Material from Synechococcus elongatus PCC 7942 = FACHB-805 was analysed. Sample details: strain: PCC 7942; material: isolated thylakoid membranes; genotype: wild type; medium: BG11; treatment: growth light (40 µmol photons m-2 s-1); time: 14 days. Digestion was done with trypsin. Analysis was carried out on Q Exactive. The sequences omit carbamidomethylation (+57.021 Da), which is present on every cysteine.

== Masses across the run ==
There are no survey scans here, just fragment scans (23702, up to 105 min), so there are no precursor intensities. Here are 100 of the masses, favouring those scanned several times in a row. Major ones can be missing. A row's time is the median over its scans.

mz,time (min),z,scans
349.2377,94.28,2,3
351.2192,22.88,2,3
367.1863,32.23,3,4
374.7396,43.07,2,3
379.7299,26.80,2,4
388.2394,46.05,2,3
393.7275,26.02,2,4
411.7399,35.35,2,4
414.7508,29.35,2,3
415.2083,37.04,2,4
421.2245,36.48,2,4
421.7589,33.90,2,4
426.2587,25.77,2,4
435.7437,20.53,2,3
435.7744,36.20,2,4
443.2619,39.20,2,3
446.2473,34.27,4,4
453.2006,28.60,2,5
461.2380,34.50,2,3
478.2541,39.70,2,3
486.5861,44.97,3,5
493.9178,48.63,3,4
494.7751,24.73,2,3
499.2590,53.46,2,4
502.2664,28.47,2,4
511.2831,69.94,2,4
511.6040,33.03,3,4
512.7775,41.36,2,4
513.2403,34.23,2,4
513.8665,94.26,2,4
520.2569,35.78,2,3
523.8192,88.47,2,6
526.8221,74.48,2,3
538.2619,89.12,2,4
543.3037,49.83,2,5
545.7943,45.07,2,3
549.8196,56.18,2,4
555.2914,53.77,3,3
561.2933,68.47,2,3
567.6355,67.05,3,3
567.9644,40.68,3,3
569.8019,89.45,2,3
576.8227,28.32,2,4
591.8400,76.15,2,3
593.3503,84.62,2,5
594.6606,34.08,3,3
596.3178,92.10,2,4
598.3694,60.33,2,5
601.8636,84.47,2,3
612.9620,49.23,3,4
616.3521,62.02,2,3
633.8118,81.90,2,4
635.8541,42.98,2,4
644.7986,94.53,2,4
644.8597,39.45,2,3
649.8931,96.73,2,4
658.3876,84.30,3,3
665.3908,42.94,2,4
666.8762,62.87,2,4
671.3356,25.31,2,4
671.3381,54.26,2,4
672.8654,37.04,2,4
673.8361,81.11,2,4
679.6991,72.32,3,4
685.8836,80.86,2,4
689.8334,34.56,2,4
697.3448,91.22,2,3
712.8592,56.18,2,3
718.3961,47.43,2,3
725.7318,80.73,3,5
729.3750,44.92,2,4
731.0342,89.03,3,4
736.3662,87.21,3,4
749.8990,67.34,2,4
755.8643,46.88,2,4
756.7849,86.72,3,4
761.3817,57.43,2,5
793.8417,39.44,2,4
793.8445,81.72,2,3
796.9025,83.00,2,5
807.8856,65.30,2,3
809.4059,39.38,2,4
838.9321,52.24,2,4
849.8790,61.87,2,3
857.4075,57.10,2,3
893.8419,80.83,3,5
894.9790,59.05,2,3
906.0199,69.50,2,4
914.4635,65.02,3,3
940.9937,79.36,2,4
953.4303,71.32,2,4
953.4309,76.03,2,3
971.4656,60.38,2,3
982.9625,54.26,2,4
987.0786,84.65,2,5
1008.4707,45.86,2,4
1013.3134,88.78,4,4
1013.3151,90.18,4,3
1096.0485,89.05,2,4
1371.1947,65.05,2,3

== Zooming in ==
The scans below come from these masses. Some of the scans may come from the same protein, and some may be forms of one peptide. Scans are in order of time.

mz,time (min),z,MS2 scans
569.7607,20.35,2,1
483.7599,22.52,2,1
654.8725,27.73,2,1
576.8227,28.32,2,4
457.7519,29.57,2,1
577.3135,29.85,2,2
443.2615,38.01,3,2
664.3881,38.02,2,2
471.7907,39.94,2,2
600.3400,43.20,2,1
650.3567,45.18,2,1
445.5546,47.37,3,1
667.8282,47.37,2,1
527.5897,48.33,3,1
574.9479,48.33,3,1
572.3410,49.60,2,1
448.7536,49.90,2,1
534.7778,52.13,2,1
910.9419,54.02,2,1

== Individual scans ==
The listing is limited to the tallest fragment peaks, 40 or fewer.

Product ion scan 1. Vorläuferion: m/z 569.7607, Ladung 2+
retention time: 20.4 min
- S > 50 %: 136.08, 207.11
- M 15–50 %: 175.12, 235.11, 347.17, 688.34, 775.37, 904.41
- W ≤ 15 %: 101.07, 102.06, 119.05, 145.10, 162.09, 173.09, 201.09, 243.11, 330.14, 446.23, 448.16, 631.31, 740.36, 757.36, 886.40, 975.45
Putative peptide: YAESGGQVGDR
Match confidence: almost certain
From: Alanine--tRNA ligase (alaS, Q31PW3)
Marked peaks: 101.07 [immonium Q]; 102.06 [immonium E]; 136.08 [immonium Y]; 173.09 [AE-CO internal]; 175.12 [y1+]; 201.09 [AE internal]; 207.11 [a2+]; 235.11 [b2+]; 243.11 [GGQ internal]; 330.14 [y3-NH3+]; 347.17 [y3+]; 446.23 [y4+]; 631.31 [y6+]; 688.34 [y7+]; 757.36 [y8-H2O+]; 775.37 [y8+]; 886.40 [y9-H2O+]; 904.41 [y9+]; 975.45 [y10+]

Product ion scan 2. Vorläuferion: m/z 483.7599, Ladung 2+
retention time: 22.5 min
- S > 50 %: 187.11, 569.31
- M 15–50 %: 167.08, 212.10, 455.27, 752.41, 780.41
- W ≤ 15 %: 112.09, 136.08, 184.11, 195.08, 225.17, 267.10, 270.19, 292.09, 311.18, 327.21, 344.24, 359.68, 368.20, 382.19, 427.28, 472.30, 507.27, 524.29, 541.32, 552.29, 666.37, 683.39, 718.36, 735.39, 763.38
Putative peptide: RIGQNPNPA
Match confidence: almost certain
From: Photosystem I reaction center subunit II (psaD, P23076)
Marked peaks: 112.09 [immonium R-NH3]; 184.11 [NP-CO internal]; 187.11 [y2+]; 212.10 [NP internal]; 270.19 [b2+]; 327.21 [b3+]; 382.19 [b7-NH3++]; 427.28 [a4+]; 455.27 [b4+]; 541.32 [a5+]; 552.29 [b5-NH3+]; 569.31 [b5+]; 666.37 [b6+]; 752.41 [a7+]; 763.38 [b7-NH3+]; 780.41 [b7+]

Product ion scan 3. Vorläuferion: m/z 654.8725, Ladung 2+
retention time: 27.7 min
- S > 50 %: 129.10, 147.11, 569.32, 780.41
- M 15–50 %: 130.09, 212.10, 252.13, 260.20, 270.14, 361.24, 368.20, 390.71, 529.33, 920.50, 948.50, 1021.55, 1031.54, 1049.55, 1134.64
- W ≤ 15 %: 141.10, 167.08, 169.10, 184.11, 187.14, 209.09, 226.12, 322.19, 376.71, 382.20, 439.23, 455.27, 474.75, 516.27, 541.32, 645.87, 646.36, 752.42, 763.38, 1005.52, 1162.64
Against scan 2, this peptide measures about 342.23 Da heavier. Shared peaks include scan 2's b4+, b5+ and b7+. Moved by the same mass: that scan's y2+ to 529.33 (y5+ here).
Putative peptide: RIGQNPNPATIK
Match confidence: almost certain
From: Photosystem I reaction center subunit II (psaD, P23076)
Marked peaks: 129.10 [y1-H2O+]; 130.09 [y1-NH3+]; 141.10 [PA-CO internal]; 147.11 [y1+]; 169.10 [PA internal]; 184.11 [NP-CO internal]; 212.10 [NP internal]; 252.13 [PAT-H2O internal]; 260.20 [y2+]; 270.14 [PAT internal]; 361.24 [y3+]; 382.20 [b7-NH3++]; 390.71 [b7++]; 439.23 [b8++]; 455.27 [b4+]; 474.75 [b9++]; 516.27 [b10-H2O++]; 529.33 [y5+]; 541.32 [a5+]; 569.32 [b5+]; 645.87 [parent-H2O++]; 646.36 [parent-NH3++]; 752.42 [a7+]; 763.38 [b7-NH3+]; 780.41 [b7+]; 920.50 [a9+]; 948.50 [b9+]; 1021.55 [a10+]; 1031.54 [b10-H2O+]; 1049.55 [b10+]; 1134.64 [a11+]; 1162.64 [b11+]

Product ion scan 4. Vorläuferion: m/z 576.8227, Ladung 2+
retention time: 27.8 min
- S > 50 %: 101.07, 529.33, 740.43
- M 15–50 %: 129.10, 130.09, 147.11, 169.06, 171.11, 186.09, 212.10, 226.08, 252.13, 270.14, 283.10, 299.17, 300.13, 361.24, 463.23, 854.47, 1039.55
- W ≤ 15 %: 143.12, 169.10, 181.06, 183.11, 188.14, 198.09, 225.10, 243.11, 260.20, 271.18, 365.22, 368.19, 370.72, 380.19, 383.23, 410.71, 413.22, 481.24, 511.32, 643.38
Against scan 3, the neutral mass is about 156.10 Da lighter. Shared peaks include that scan's y1+, y2+, y3+ and y5+. Moved by the same mass: that scan's b4+ to 299.17 (b3+ here), b5+ to 413.22 (b4+ here).
Putative peptide: IGQNPNPATIK
Match confidence: almost certain
From: Photosystem I reaction center subunit II (psaD, P23076)
Marked peaks: 101.07 [immonium Q]; 129.10 [y1-H2O+]; 130.09 [y1-NH3+]; 143.12 [a2+]; 147.11 [y1+]; 169.10 [PA internal]; 171.11 [b2+]; 186.09 [GQ internal]; 212.10 [NP internal]; 243.11 [QN internal]; 252.13 [PAT-H2O internal]; 260.20 [y2+]; 270.14 [PAT internal]; 271.18 [a3+]; 299.17 [b3+]; 300.13 [GQN internal]; 361.24 [y3+]; 370.72 [y7++]; 380.19 [PNPA internal]; 383.23 [PATI internal]; 413.22 [b4+]; 481.24 [PNPAT internal]; 511.32 [y5-H2O+]; 529.33 [y5+]; 643.38 [y6+]; 740.43 [y7+]; 854.47 [y8+]; 1039.55 [y10+]

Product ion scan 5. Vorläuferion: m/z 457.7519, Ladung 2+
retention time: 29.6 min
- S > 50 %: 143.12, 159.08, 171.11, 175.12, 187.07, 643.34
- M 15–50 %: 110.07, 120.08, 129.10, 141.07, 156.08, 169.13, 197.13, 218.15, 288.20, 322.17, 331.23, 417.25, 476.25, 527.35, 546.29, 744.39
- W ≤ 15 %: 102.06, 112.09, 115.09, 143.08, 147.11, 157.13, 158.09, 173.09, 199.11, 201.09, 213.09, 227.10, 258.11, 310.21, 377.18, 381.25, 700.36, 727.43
Putative peptide: AVTPEELR
Match confidence: almost certain
From: Alanine--tRNA ligase (alaS, Q31PW3)
Marked peaks: 102.06 [immonium E]; 112.09 [immonium R-NH3]; 143.12 [a2+]; 158.09 [y1-NH3+]; 171.11 [b2+]; 175.12 [y1+]; 199.11 [TP internal]; 227.10 [PE internal]; 288.20 [y2+]; 322.17 [y5++]; 417.25 [y3+]; 546.29 [y4+]; 643.34 [y5+]; 744.39 [y6+]

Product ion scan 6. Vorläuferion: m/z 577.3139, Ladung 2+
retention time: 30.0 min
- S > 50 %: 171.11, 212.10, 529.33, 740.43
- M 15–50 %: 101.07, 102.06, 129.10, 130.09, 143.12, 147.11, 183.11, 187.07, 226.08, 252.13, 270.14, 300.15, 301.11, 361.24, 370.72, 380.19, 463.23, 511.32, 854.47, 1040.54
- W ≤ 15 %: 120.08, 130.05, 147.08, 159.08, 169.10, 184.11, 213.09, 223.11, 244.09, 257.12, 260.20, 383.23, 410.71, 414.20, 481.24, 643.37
Relative to scan 4, the neutral mass is about 0.98 Da heavier. Shared peaks include scan 4's y1+, y2+, y3+, y5+, y6+, y7+, y7++ and y8+. Moved by the same mass: scan 4's b3+ to 300.15, b4+ to 414.20, y10+ to 1040.54.
Putative peptide: IGQ[Deamidated]NPNPATIK
Match confidence: almost certain
From: Photosystem I reaction center subunit II (psaD, P23076)
Marked peaks: 129.10 [y1-H2O+]; 130.09 [y1-NH3+]; 143.12 [a2+]; 147.11 [y1+]; 159.08 [GQ[Deamidated]-CO internal]; 169.10 [PA internal]; 171.11 [b2+]; 184.11 [NP-CO internal]; 187.07 [GQ[Deamidated] internal]; 212.10 [NP internal]; 244.09 [Q[Deamidated]N internal]; 252.13 [PAT-H2O internal]; 260.20 [y2+]; 270.14 [PAT internal]; 300.15 [b3+]; 301.11 [GQ[Deamidated]N internal]; 361.24 [y3+]; 370.72 [y7++]; 380.19 [PNPA internal]; 383.23 [PATI internal]; 414.20 [b4+]; 481.24 [PNPAT internal]; 511.32 [y5-H2O+]; 529.33 [y5+]; 643.37 [y6+]; 740.43 [y7+]; 854.47 [y8+]; 1040.54 [y10+]

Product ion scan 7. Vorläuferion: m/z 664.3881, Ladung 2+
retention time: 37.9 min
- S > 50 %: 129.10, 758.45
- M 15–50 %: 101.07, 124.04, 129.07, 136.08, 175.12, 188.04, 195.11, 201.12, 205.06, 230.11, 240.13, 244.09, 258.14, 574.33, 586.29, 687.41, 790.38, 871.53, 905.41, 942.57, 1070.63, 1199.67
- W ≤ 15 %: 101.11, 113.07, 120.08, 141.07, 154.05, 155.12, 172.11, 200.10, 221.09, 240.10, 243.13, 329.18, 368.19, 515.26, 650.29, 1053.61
Putative peptide: KEQALALGTQLR
Match confidence: almost certain
From: Photosystem I reaction center subunit II (psaD, P23076)
Marked peaks: 101.07 [immonium Q]; 101.11 [a1+]; 172.11 [QA-CO internal]; 175.12 [y1+]; 200.10 [QA internal]; 230.11 [TQ internal]; 240.13 [b2-H2O+]; 258.14 [b2+]; 368.19 [b3-H2O+]; 574.33 [y5+]; 687.41 [y6+]; 758.45 [y7+]; 871.53 [y8+]; 942.57 [y9+]; 1053.61 [y10-NH3+]; 1070.63 [y10+]; 1199.67 [y11+]

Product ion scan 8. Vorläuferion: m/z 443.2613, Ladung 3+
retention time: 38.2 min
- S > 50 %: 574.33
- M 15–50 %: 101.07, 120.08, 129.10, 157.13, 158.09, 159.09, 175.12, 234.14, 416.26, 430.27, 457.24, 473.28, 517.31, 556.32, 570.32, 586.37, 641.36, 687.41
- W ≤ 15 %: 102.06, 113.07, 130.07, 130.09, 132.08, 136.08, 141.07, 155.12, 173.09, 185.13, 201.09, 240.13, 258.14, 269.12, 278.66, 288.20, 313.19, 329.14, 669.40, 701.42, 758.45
The same neutral mass as scan 7, at another charge and at about the same time. Recurring here: that scan's b2+, y1+, y5+, y6+ and y7+.
Putative peptide: KEQALALGTQLR
Match confidence: almost certain
From: Photosystem I reaction center subunit II (psaD, P23076)
Marked peaks: 101.07 [immonium Q]; 102.06 [immonium E]; 157.13 [AL-CO internal]; 158.09 [y1-NH3+]; 175.12 [y1+]; 185.13 [AL internal]; 240.13 [b2-H2O+]; 258.14 [b2+]; 278.66 [y5-H2O++]; 288.20 [y2+]; 313.19 [QAL internal]; 329.14 [EQA internal]; 416.26 [y3+]; 457.24 [b4+]; 517.31 [y4+]; 556.32 [y5-H2O+]; 570.32 [b5+]; 574.33 [y5+]; 641.36 [b6+]; 669.40 [y6-H2O+]; 687.41 [y6+]; 758.45 [y7+]

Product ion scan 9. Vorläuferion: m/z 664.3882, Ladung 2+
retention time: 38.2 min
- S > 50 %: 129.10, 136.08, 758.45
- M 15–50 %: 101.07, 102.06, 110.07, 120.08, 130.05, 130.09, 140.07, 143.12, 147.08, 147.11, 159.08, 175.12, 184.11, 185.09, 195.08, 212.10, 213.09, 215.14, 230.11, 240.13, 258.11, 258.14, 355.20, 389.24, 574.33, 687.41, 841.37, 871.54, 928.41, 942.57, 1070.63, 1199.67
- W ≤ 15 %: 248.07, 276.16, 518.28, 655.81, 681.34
Same precursor as scan 7 and at about the same time. Shared peaks include that scan's y1+, y5+, y6+, y7+, y8+, y9+, y10+ and y11+.
Putative peptide: KEQALALGTQLR
Match confidence: almost certain
From: Photosystem I reaction center subunit II (psaD, P23076)
Marked peaks: 101.07 [immonium Q]; 102.06 [immonium E]; 175.12 [y1+]; 240.13 [b2-H2O+]; 258.14 [b2+]; 574.33 [y5+]; 687.41 [y6+]; 758.45 [y7+]; 871.54 [y8+]; 942.57 [y9+]; 1070.63 [y10+]; 1199.67 [y11+]

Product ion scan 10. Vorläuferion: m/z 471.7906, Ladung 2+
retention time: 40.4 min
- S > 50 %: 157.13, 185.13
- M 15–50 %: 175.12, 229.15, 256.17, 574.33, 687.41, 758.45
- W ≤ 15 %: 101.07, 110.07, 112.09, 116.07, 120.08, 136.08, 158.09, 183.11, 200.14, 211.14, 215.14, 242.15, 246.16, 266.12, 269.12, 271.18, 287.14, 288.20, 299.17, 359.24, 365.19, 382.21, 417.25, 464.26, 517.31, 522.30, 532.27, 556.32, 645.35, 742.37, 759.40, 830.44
Compared with scan 7, this peptide measures about 385.20 Da lighter. The peaks in common include that scan's y1+, y5+, y6+ and y7+.
Putative peptide: ALALGTQLR
Match confidence: almost certain
From: Photosystem I reaction center subunit II (psaD, P23076)
Marked peaks: 101.07 [immonium Q]; 112.09 [immonium R-NH3]; 157.13 [a2+]; 158.09 [y1-NH3+]; 175.12 [y1+]; 185.13 [b2+]; 242.15 [QL internal]; 256.17 [b3+]; 269.12 [GTQ-H2O internal]; 271.18 [y2-NH3+]; 287.14 [GTQ internal]; 288.20 [y2+]; 517.31 [y4+]; 556.32 [y5-H2O+]; 574.33 [y5+]; 687.41 [y6+]; 758.45 [y7+]

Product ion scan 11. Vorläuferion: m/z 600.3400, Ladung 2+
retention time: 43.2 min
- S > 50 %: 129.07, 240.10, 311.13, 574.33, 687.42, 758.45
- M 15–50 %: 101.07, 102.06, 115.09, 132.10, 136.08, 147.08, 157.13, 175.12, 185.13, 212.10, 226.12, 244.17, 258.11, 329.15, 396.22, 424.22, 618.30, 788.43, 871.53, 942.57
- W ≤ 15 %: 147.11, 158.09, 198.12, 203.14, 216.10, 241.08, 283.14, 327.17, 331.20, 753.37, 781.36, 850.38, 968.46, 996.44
Compared with scan 7, this peptide measures about 128.10 Da lighter. Recurring here: scan 7's y1+, y5+, y6+, y7+, y8+ and y9+.
Putative peptide: EQALALGTQLR
Match confidence: almost certain
From: Photosystem I reaction center subunit II (psaD, P23076)
Marked peaks: 101.07 [immonium Q]; 102.06 [a1+]; 157.13 [AL-CO internal]; 158.09 [y1-NH3+]; 175.12 [y1+]; 185.13 [AL internal]; 240.10 [b2-H2O+]; 241.08 [b2-NH3+]; 258.11 [b2+]; 311.13 [b3-H2O+]; 329.15 [b3+]; 424.22 [b4-H2O+]; 574.33 [y5+]; 687.42 [y6+]; 758.45 [y7+]; 871.53 [y8+]; 942.57 [y9+]

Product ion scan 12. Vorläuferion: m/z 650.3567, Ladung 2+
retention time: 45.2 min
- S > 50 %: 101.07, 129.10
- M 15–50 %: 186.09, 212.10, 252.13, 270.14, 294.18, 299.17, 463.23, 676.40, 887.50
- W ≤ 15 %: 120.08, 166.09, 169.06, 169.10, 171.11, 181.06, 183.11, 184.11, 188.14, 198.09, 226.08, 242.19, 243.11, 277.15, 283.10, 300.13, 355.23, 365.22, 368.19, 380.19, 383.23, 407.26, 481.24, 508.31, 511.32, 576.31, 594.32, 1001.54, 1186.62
Compared with scan 4, this peptide measures about 147.07 Da heavier. Recurring here: scan 4's b2+ and b3+. Shifted by that mass: that scan's y1+ to 294.18 (y2+ here), y2+ to 407.26 (y3+ here), y3+ to 508.31 (y4+ here), y5+ to 676.40 (y6+ here), y7+ to 887.50 (y8+ here).
Putative peptide: IGQNPNPATIKF
Match confidence: almost certain
From: Photosystem I reaction center subunit II (psaD, P23076)
Marked peaks: 101.07 [immonium Q]; 120.08 [immonium F]; 166.09 [y1+]; 171.11 [b2+]; 252.13 [PAT-H2O internal]; 270.14 [PAT internal]; 277.15 [y2-NH3+]; 294.18 [y2+]; 299.17 [b3+]; 300.13 [GQN internal]; 380.19 [PNPA internal]; 383.23 [PATI internal]; 407.26 [y3+]; 481.24 [PNPAT internal]; 508.31 [y4+]; 511.32 [PATIK internal]; 594.32 [PNPATI internal]; 676.40 [y6+]; 887.50 [y8+]; 1001.54 [y9+]; 1186.62 [y11+]

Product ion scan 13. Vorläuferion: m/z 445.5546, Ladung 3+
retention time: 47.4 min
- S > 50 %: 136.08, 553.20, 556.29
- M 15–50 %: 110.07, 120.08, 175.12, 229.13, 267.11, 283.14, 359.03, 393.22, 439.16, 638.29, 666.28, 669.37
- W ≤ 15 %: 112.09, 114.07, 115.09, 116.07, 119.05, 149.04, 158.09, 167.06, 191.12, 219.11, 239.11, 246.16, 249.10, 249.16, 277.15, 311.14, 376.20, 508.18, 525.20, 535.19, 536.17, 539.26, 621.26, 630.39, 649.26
Putative peptide: HEGDNLLYFAR
Match confidence: almost certain
From: Photosystem I reaction center subunit II (psaD, P23076)
Marked peaks: 110.07 [immonium H]; 112.09 [immonium R-NH3]; 120.08 [immonium F]; 136.08 [immonium Y]; 158.09 [y1-NH3+]; 175.12 [y1+]; 191.12 [FA-CO internal]; 219.11 [FA internal]; 229.13 [y2-NH3+]; 239.11 [a2+]; 246.16 [y2+]; 249.10 [b2-H2O+]; 249.16 [LY-CO internal]; 267.11 [b2+]; 277.15 [LY internal]; 283.14 [YF-CO internal]; 311.14 [YF internal]; 376.20 [y3-NH3+]; 393.22 [y3+]; 439.16 [b4+]; 525.20 [a5+]; 535.19 [b5-H2O+]; 536.17 [b5-NH3+]; 539.26 [y4-NH3+]; 553.20 [b5+]; 556.29 [y4+]; 638.29 [a6+]; 649.26 [b6-NH3+]; 666.28 [b6+]; 669.37 [y5+]

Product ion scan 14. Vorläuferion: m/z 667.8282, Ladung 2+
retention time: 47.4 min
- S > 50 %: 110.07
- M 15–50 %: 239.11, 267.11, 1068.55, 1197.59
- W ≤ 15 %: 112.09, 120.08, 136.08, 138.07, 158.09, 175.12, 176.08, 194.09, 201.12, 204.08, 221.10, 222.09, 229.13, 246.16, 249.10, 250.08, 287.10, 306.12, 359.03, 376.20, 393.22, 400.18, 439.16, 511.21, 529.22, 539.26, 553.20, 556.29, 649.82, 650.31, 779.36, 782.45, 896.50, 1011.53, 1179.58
Same neutral mass as scan 13, at another charge and at about the same time. The peaks in common include scan 13's b2+, b4+, b5+, y1+, y2+, y3+ and y4+.
Putative peptide: HEGDNLLYFAR
Match confidence: almost certain
From: Photosystem I reaction center subunit II (psaD, P23076)
Marked peaks: 110.07 [immonium H]; 112.09 [immonium R-NH3]; 120.08 [immonium F]; 136.08 [immonium Y]; 158.09 [y1-NH3+]; 175.12 [y1+]; 229.13 [y2-NH3+]; 239.11 [a2+]; 246.16 [y2+]; 249.10 [b2-H2O+]; 267.11 [b2+]; 287.10 [GDN internal]; 306.12 [b3-H2O+]; 376.20 [y3-NH3+]; 393.22 [y3+]; 400.18 [GDNL internal]; 439.16 [b4+]; 539.26 [y4-NH3+]; 553.20 [b5+]; 556.29 [y4+]; 779.36 [b7+]; 782.45 [y6+]; 896.50 [y7+]; 1011.53 [y8+]; 1068.55 [y9+]; 1179.58 [y10-H2O+]; 1197.59 [y10+]

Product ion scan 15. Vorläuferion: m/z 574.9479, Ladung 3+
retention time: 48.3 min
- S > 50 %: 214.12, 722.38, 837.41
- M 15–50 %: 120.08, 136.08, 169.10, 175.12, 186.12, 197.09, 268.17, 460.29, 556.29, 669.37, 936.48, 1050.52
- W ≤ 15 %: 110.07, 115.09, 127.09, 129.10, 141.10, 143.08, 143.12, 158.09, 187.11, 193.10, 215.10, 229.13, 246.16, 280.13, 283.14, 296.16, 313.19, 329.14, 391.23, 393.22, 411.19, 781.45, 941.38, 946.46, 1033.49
Against scan 13, the neutral mass is about 388.18 Da heavier. Recurring here: that scan's y1+, y2+, y3+, y4+ and y5+. Shifted by that mass: scan 13's b5+ to 941.38 (b9+ here).
Putative peptide: AAVM[Oxidation]HEGDNLLYFAR
Match confidence: almost certain
From: Photosystem I reaction center subunit II (psaD, P23076)
Marked peaks: 110.07 [immonium H]; 115.09 [a2+]; 120.08 [immonium F]; 136.08 [immonium Y]; 143.08 [b2+]; 158.09 [y1-NH3+]; 175.12 [y1+]; 229.13 [y2-NH3+]; 246.16 [y2+]; 393.22 [y3+]; 556.29 [y4+]; 669.37 [y5+]; 941.38 [b9+]

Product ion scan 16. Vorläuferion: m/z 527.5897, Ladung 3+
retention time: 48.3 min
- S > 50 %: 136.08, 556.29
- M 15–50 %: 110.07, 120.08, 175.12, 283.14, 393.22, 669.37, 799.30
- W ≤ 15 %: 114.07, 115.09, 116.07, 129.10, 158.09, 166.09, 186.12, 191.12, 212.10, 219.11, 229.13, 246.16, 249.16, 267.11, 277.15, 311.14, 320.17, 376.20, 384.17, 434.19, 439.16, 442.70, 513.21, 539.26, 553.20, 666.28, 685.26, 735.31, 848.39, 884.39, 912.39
Relative to scan 15, this peptide measures about 142.07 Da lighter. Shared peaks include that scan's y1+, y2+, y3+, y4+ and y5+. Moved by the same mass: scan 15's b9+ to 799.30 (b7+ here).
Putative peptide: VM[Oxidation]HEGDNLLYFAR
Match confidence: almost certain
From: Photosystem I reaction center subunit II (psaD, P23076)
Marked peaks: 110.07 [immonium H]; 120.08 [immonium F]; 136.08 [immonium Y]; 158.09 [y1-NH3+]; 175.12 [y1+]; 191.12 [FA-CO internal]; 219.11 [FA internal]; 229.13 [y2-NH3+]; 246.16 [y2+]; 249.16 [LY-CO internal]; 267.11 [HE internal]; 277.15 [LY internal]; 283.14 [YF-CO internal]; 311.14 [YF internal]; 320.17 [b3-CH4SO+]; 376.20 [y3-NH3+]; 384.17 [b3+]; 393.22 [y3+]; 439.16 [HEGD internal]; 513.21 [b4+]; 539.26 [y4-NH3+]; 556.29 [y4+]; 669.37 [y5+]; 685.26 [b6+]; 735.31 [b7-CH4SO+]; 799.30 [b7+]; 848.39 [b8-CH4SO+]; 884.39 [a8+]; 912.39 [b8+]

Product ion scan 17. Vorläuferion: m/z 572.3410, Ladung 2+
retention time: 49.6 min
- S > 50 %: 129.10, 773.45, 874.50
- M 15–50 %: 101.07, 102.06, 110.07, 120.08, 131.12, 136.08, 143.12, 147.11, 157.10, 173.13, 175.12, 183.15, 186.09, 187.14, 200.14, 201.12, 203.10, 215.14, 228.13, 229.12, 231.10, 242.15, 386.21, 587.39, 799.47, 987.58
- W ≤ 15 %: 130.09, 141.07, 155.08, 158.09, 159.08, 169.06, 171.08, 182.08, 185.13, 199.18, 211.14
Putative peptide: GVLTGESLIVR
Match confidence: almost certain
From: Alanine--tRNA ligase (alaS, Q31PW3)
Marked peaks: 102.06 [immonium E]; 129.10 [a2+]; 157.10 [b2+]; 158.09 [y1-NH3+]; 175.12 [y1+]; 587.39 [y5+]; 773.45 [y7+]; 874.50 [y8+]; 987.58 [y9+]

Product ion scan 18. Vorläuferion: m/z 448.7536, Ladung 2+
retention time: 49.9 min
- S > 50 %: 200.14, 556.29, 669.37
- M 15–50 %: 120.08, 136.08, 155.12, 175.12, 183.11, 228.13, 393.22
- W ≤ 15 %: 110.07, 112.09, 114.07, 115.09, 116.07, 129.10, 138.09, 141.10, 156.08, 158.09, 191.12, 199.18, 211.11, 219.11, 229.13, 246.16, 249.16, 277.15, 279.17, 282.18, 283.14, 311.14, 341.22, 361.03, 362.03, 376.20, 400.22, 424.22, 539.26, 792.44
Compared with scan 14, the neutral mass is about 438.15 Da lighter. Recurring here: that scan's y1+, y2+, y3+ and y4+. Moved by the same mass: scan 14's b7+ to 341.22 (b3+ here).
Putative peptide: NLLYFAR
Match confidence: almost certain
From: Photosystem I reaction center subunit II (psaD, P23076)
Marked peaks: 112.09 [immonium R-NH3]; 120.08 [immonium F]; 136.08 [immonium Y]; 158.09 [y1-NH3+]; 175.12 [y1+]; 191.12 [FA-CO internal]; 200.14 [a2+]; 211.11 [b2-NH3+]; 219.11 [FA internal]; 228.13 [b2+]; 229.13 [y2-NH3+]; 246.16 [y2+]; 249.16 [LY-CO internal]; 277.15 [LY internal]; 283.14 [YF-CO internal]; 311.14 [YF internal]; 341.22 [b3+]; 376.20 [y3-NH3+]; 393.22 [y3+]; 424.22 [LYF internal]; 539.26 [y4-NH3+]; 556.29 [y4+]; 669.37 [y5+]

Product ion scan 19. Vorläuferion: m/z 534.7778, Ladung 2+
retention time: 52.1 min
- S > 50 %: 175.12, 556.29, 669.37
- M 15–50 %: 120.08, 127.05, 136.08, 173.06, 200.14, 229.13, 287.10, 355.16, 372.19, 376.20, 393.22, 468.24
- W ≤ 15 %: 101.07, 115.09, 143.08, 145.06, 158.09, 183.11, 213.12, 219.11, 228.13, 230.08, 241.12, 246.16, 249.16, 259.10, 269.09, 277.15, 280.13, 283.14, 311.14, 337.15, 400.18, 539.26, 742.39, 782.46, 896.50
Against scan 18, this peptide measures about 172.05 Da heavier. Shared peaks include scan 18's y1+, y2+, y3+, y4+ and y5+. Shifted by that mass: that scan's b2+ to 400.18 (b4+ here).
Putative peptide: GDNLLYFAR
Match confidence: almost certain
From: Photosystem I reaction center subunit II (psaD, P23076)
Marked peaks: 120.08 [immonium F]; 136.08 [immonium Y]; 145.06 [a2+]; 158.09 [y1-NH3+]; 173.06 [b2+]; 175.12 [y1+]; 200.14 [NL-CO internal]; 219.11 [FA internal]; 228.13 [NL internal]; 229.13 [y2-NH3+]; 230.08 [DN internal]; 246.16 [y2+]; 249.16 [LY-CO internal]; 259.10 [a3+]; 269.09 [b3-H2O+]; 277.15 [LY internal]; 283.14 [YF-CO internal]; 287.10 [b3+]; 311.14 [YF internal]; 372.19 [a4+]; 376.20 [y3-NH3+]; 393.22 [y3+]; 400.18 [b4+]; 539.26 [y4-NH3+]; 556.29 [y4+]; 669.37 [y5+]; 782.46 [y6+]; 896.50 [y7+]

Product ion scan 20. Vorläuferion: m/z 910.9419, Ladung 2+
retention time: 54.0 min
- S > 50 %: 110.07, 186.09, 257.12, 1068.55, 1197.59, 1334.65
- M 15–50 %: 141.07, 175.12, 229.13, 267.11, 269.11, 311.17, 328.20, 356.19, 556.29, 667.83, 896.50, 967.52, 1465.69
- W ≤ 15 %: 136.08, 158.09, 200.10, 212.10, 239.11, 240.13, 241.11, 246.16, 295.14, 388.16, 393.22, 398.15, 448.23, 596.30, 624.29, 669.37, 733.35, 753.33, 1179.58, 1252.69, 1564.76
Against scan 13, the neutral mass is about 486.23 Da heavier. The peaks in common include scan 13's y1+, y2+, y3+, y4+ and y5+. Moved by the same mass: scan 13's b2+ to 753.33 (b8+ here).
Putative peptide: GGAAVMHEGDNLLYFAR
Match confidence: almost certain
From: Photosystem I reaction center subunit II (psaD, P23076)
Marked peaks: 110.07 [immonium H]; 136.08 [immonium Y]; 158.09 [a3+]; 175.12 [y1+]; 186.09 [b3+]; 200.10 [GAA internal]; 229.13 [y2-NH3+]; 239.11 [b4-H2O+]; 241.11 [MH-CO internal]; 246.16 [y2+]; 257.12 [b4+]; 267.11 [HE internal]; 269.11 [MH internal]; 328.20 [a5+]; 356.19 [b5+]; 393.22 [y3+]; 398.15 [MHE internal]; 556.29 [y4+]; 596.30 [a7+]; 624.29 [b7+]; 667.83 [y11++]; 669.37 [y5+]; 733.35 [y12++]; 753.33 [b8+]; 896.50 [y7+]; 1068.55 [y9+]; 1179.58 [y10-H2O+]; 1197.59 [y10+]; 1334.65 [y11+]; 1465.69 [y12+]; 1564.76 [y13+]

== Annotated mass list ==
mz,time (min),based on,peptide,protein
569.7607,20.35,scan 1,YAESGGQVGDR,alaS
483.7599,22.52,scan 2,RIGQNPNPA,psaD
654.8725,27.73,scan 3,RIGQNPNPATIK,psaD
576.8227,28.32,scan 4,IGQNPNPATIK,psaD
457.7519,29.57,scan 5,AVTPEELR,alaS
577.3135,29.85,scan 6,IGQ[Deamidated]NPNPATIK,psaD
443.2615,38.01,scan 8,KEQALALGTQLR,psaD
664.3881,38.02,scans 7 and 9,KEQALALGTQLR,psaD
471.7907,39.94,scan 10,ALALGTQLR,psaD
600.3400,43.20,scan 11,EQALALGTQLR,psaD
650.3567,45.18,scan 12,IGQNPNPATIKF,psaD
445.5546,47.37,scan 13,HEGDNLLYFAR,psaD
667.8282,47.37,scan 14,HEGDNLLYFAR,psaD
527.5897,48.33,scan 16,VM[Oxidation]HEGDNLLYFAR,psaD
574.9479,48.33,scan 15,AAVM[Oxidation]HEGDNLLYFAR,psaD
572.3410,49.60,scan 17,GVLTGESLIVR,alaS
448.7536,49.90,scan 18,NLLYFAR,psaD
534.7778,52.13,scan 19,GDNLLYFAR,psaD
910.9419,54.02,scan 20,GGAAVMHEGDNLLYFAR,psaD

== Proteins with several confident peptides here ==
- Scans 1, 5 and 17: 3 peptides of Alanine--tRNA ligase (alaS, Q31PW3). These scans cover residues 495-516 and 599-606 of its 876 residues.
- Scans 2, 3, 4, 6, 7, 8, 9, 10, 11, 12, 13, 14, 15, 16, 18, 19 and 20: 13 peptides of Photosystem I reaction center subunit II (psaD, P23076). These scans cover residues 46-74 and 122-134 of its 142 residues.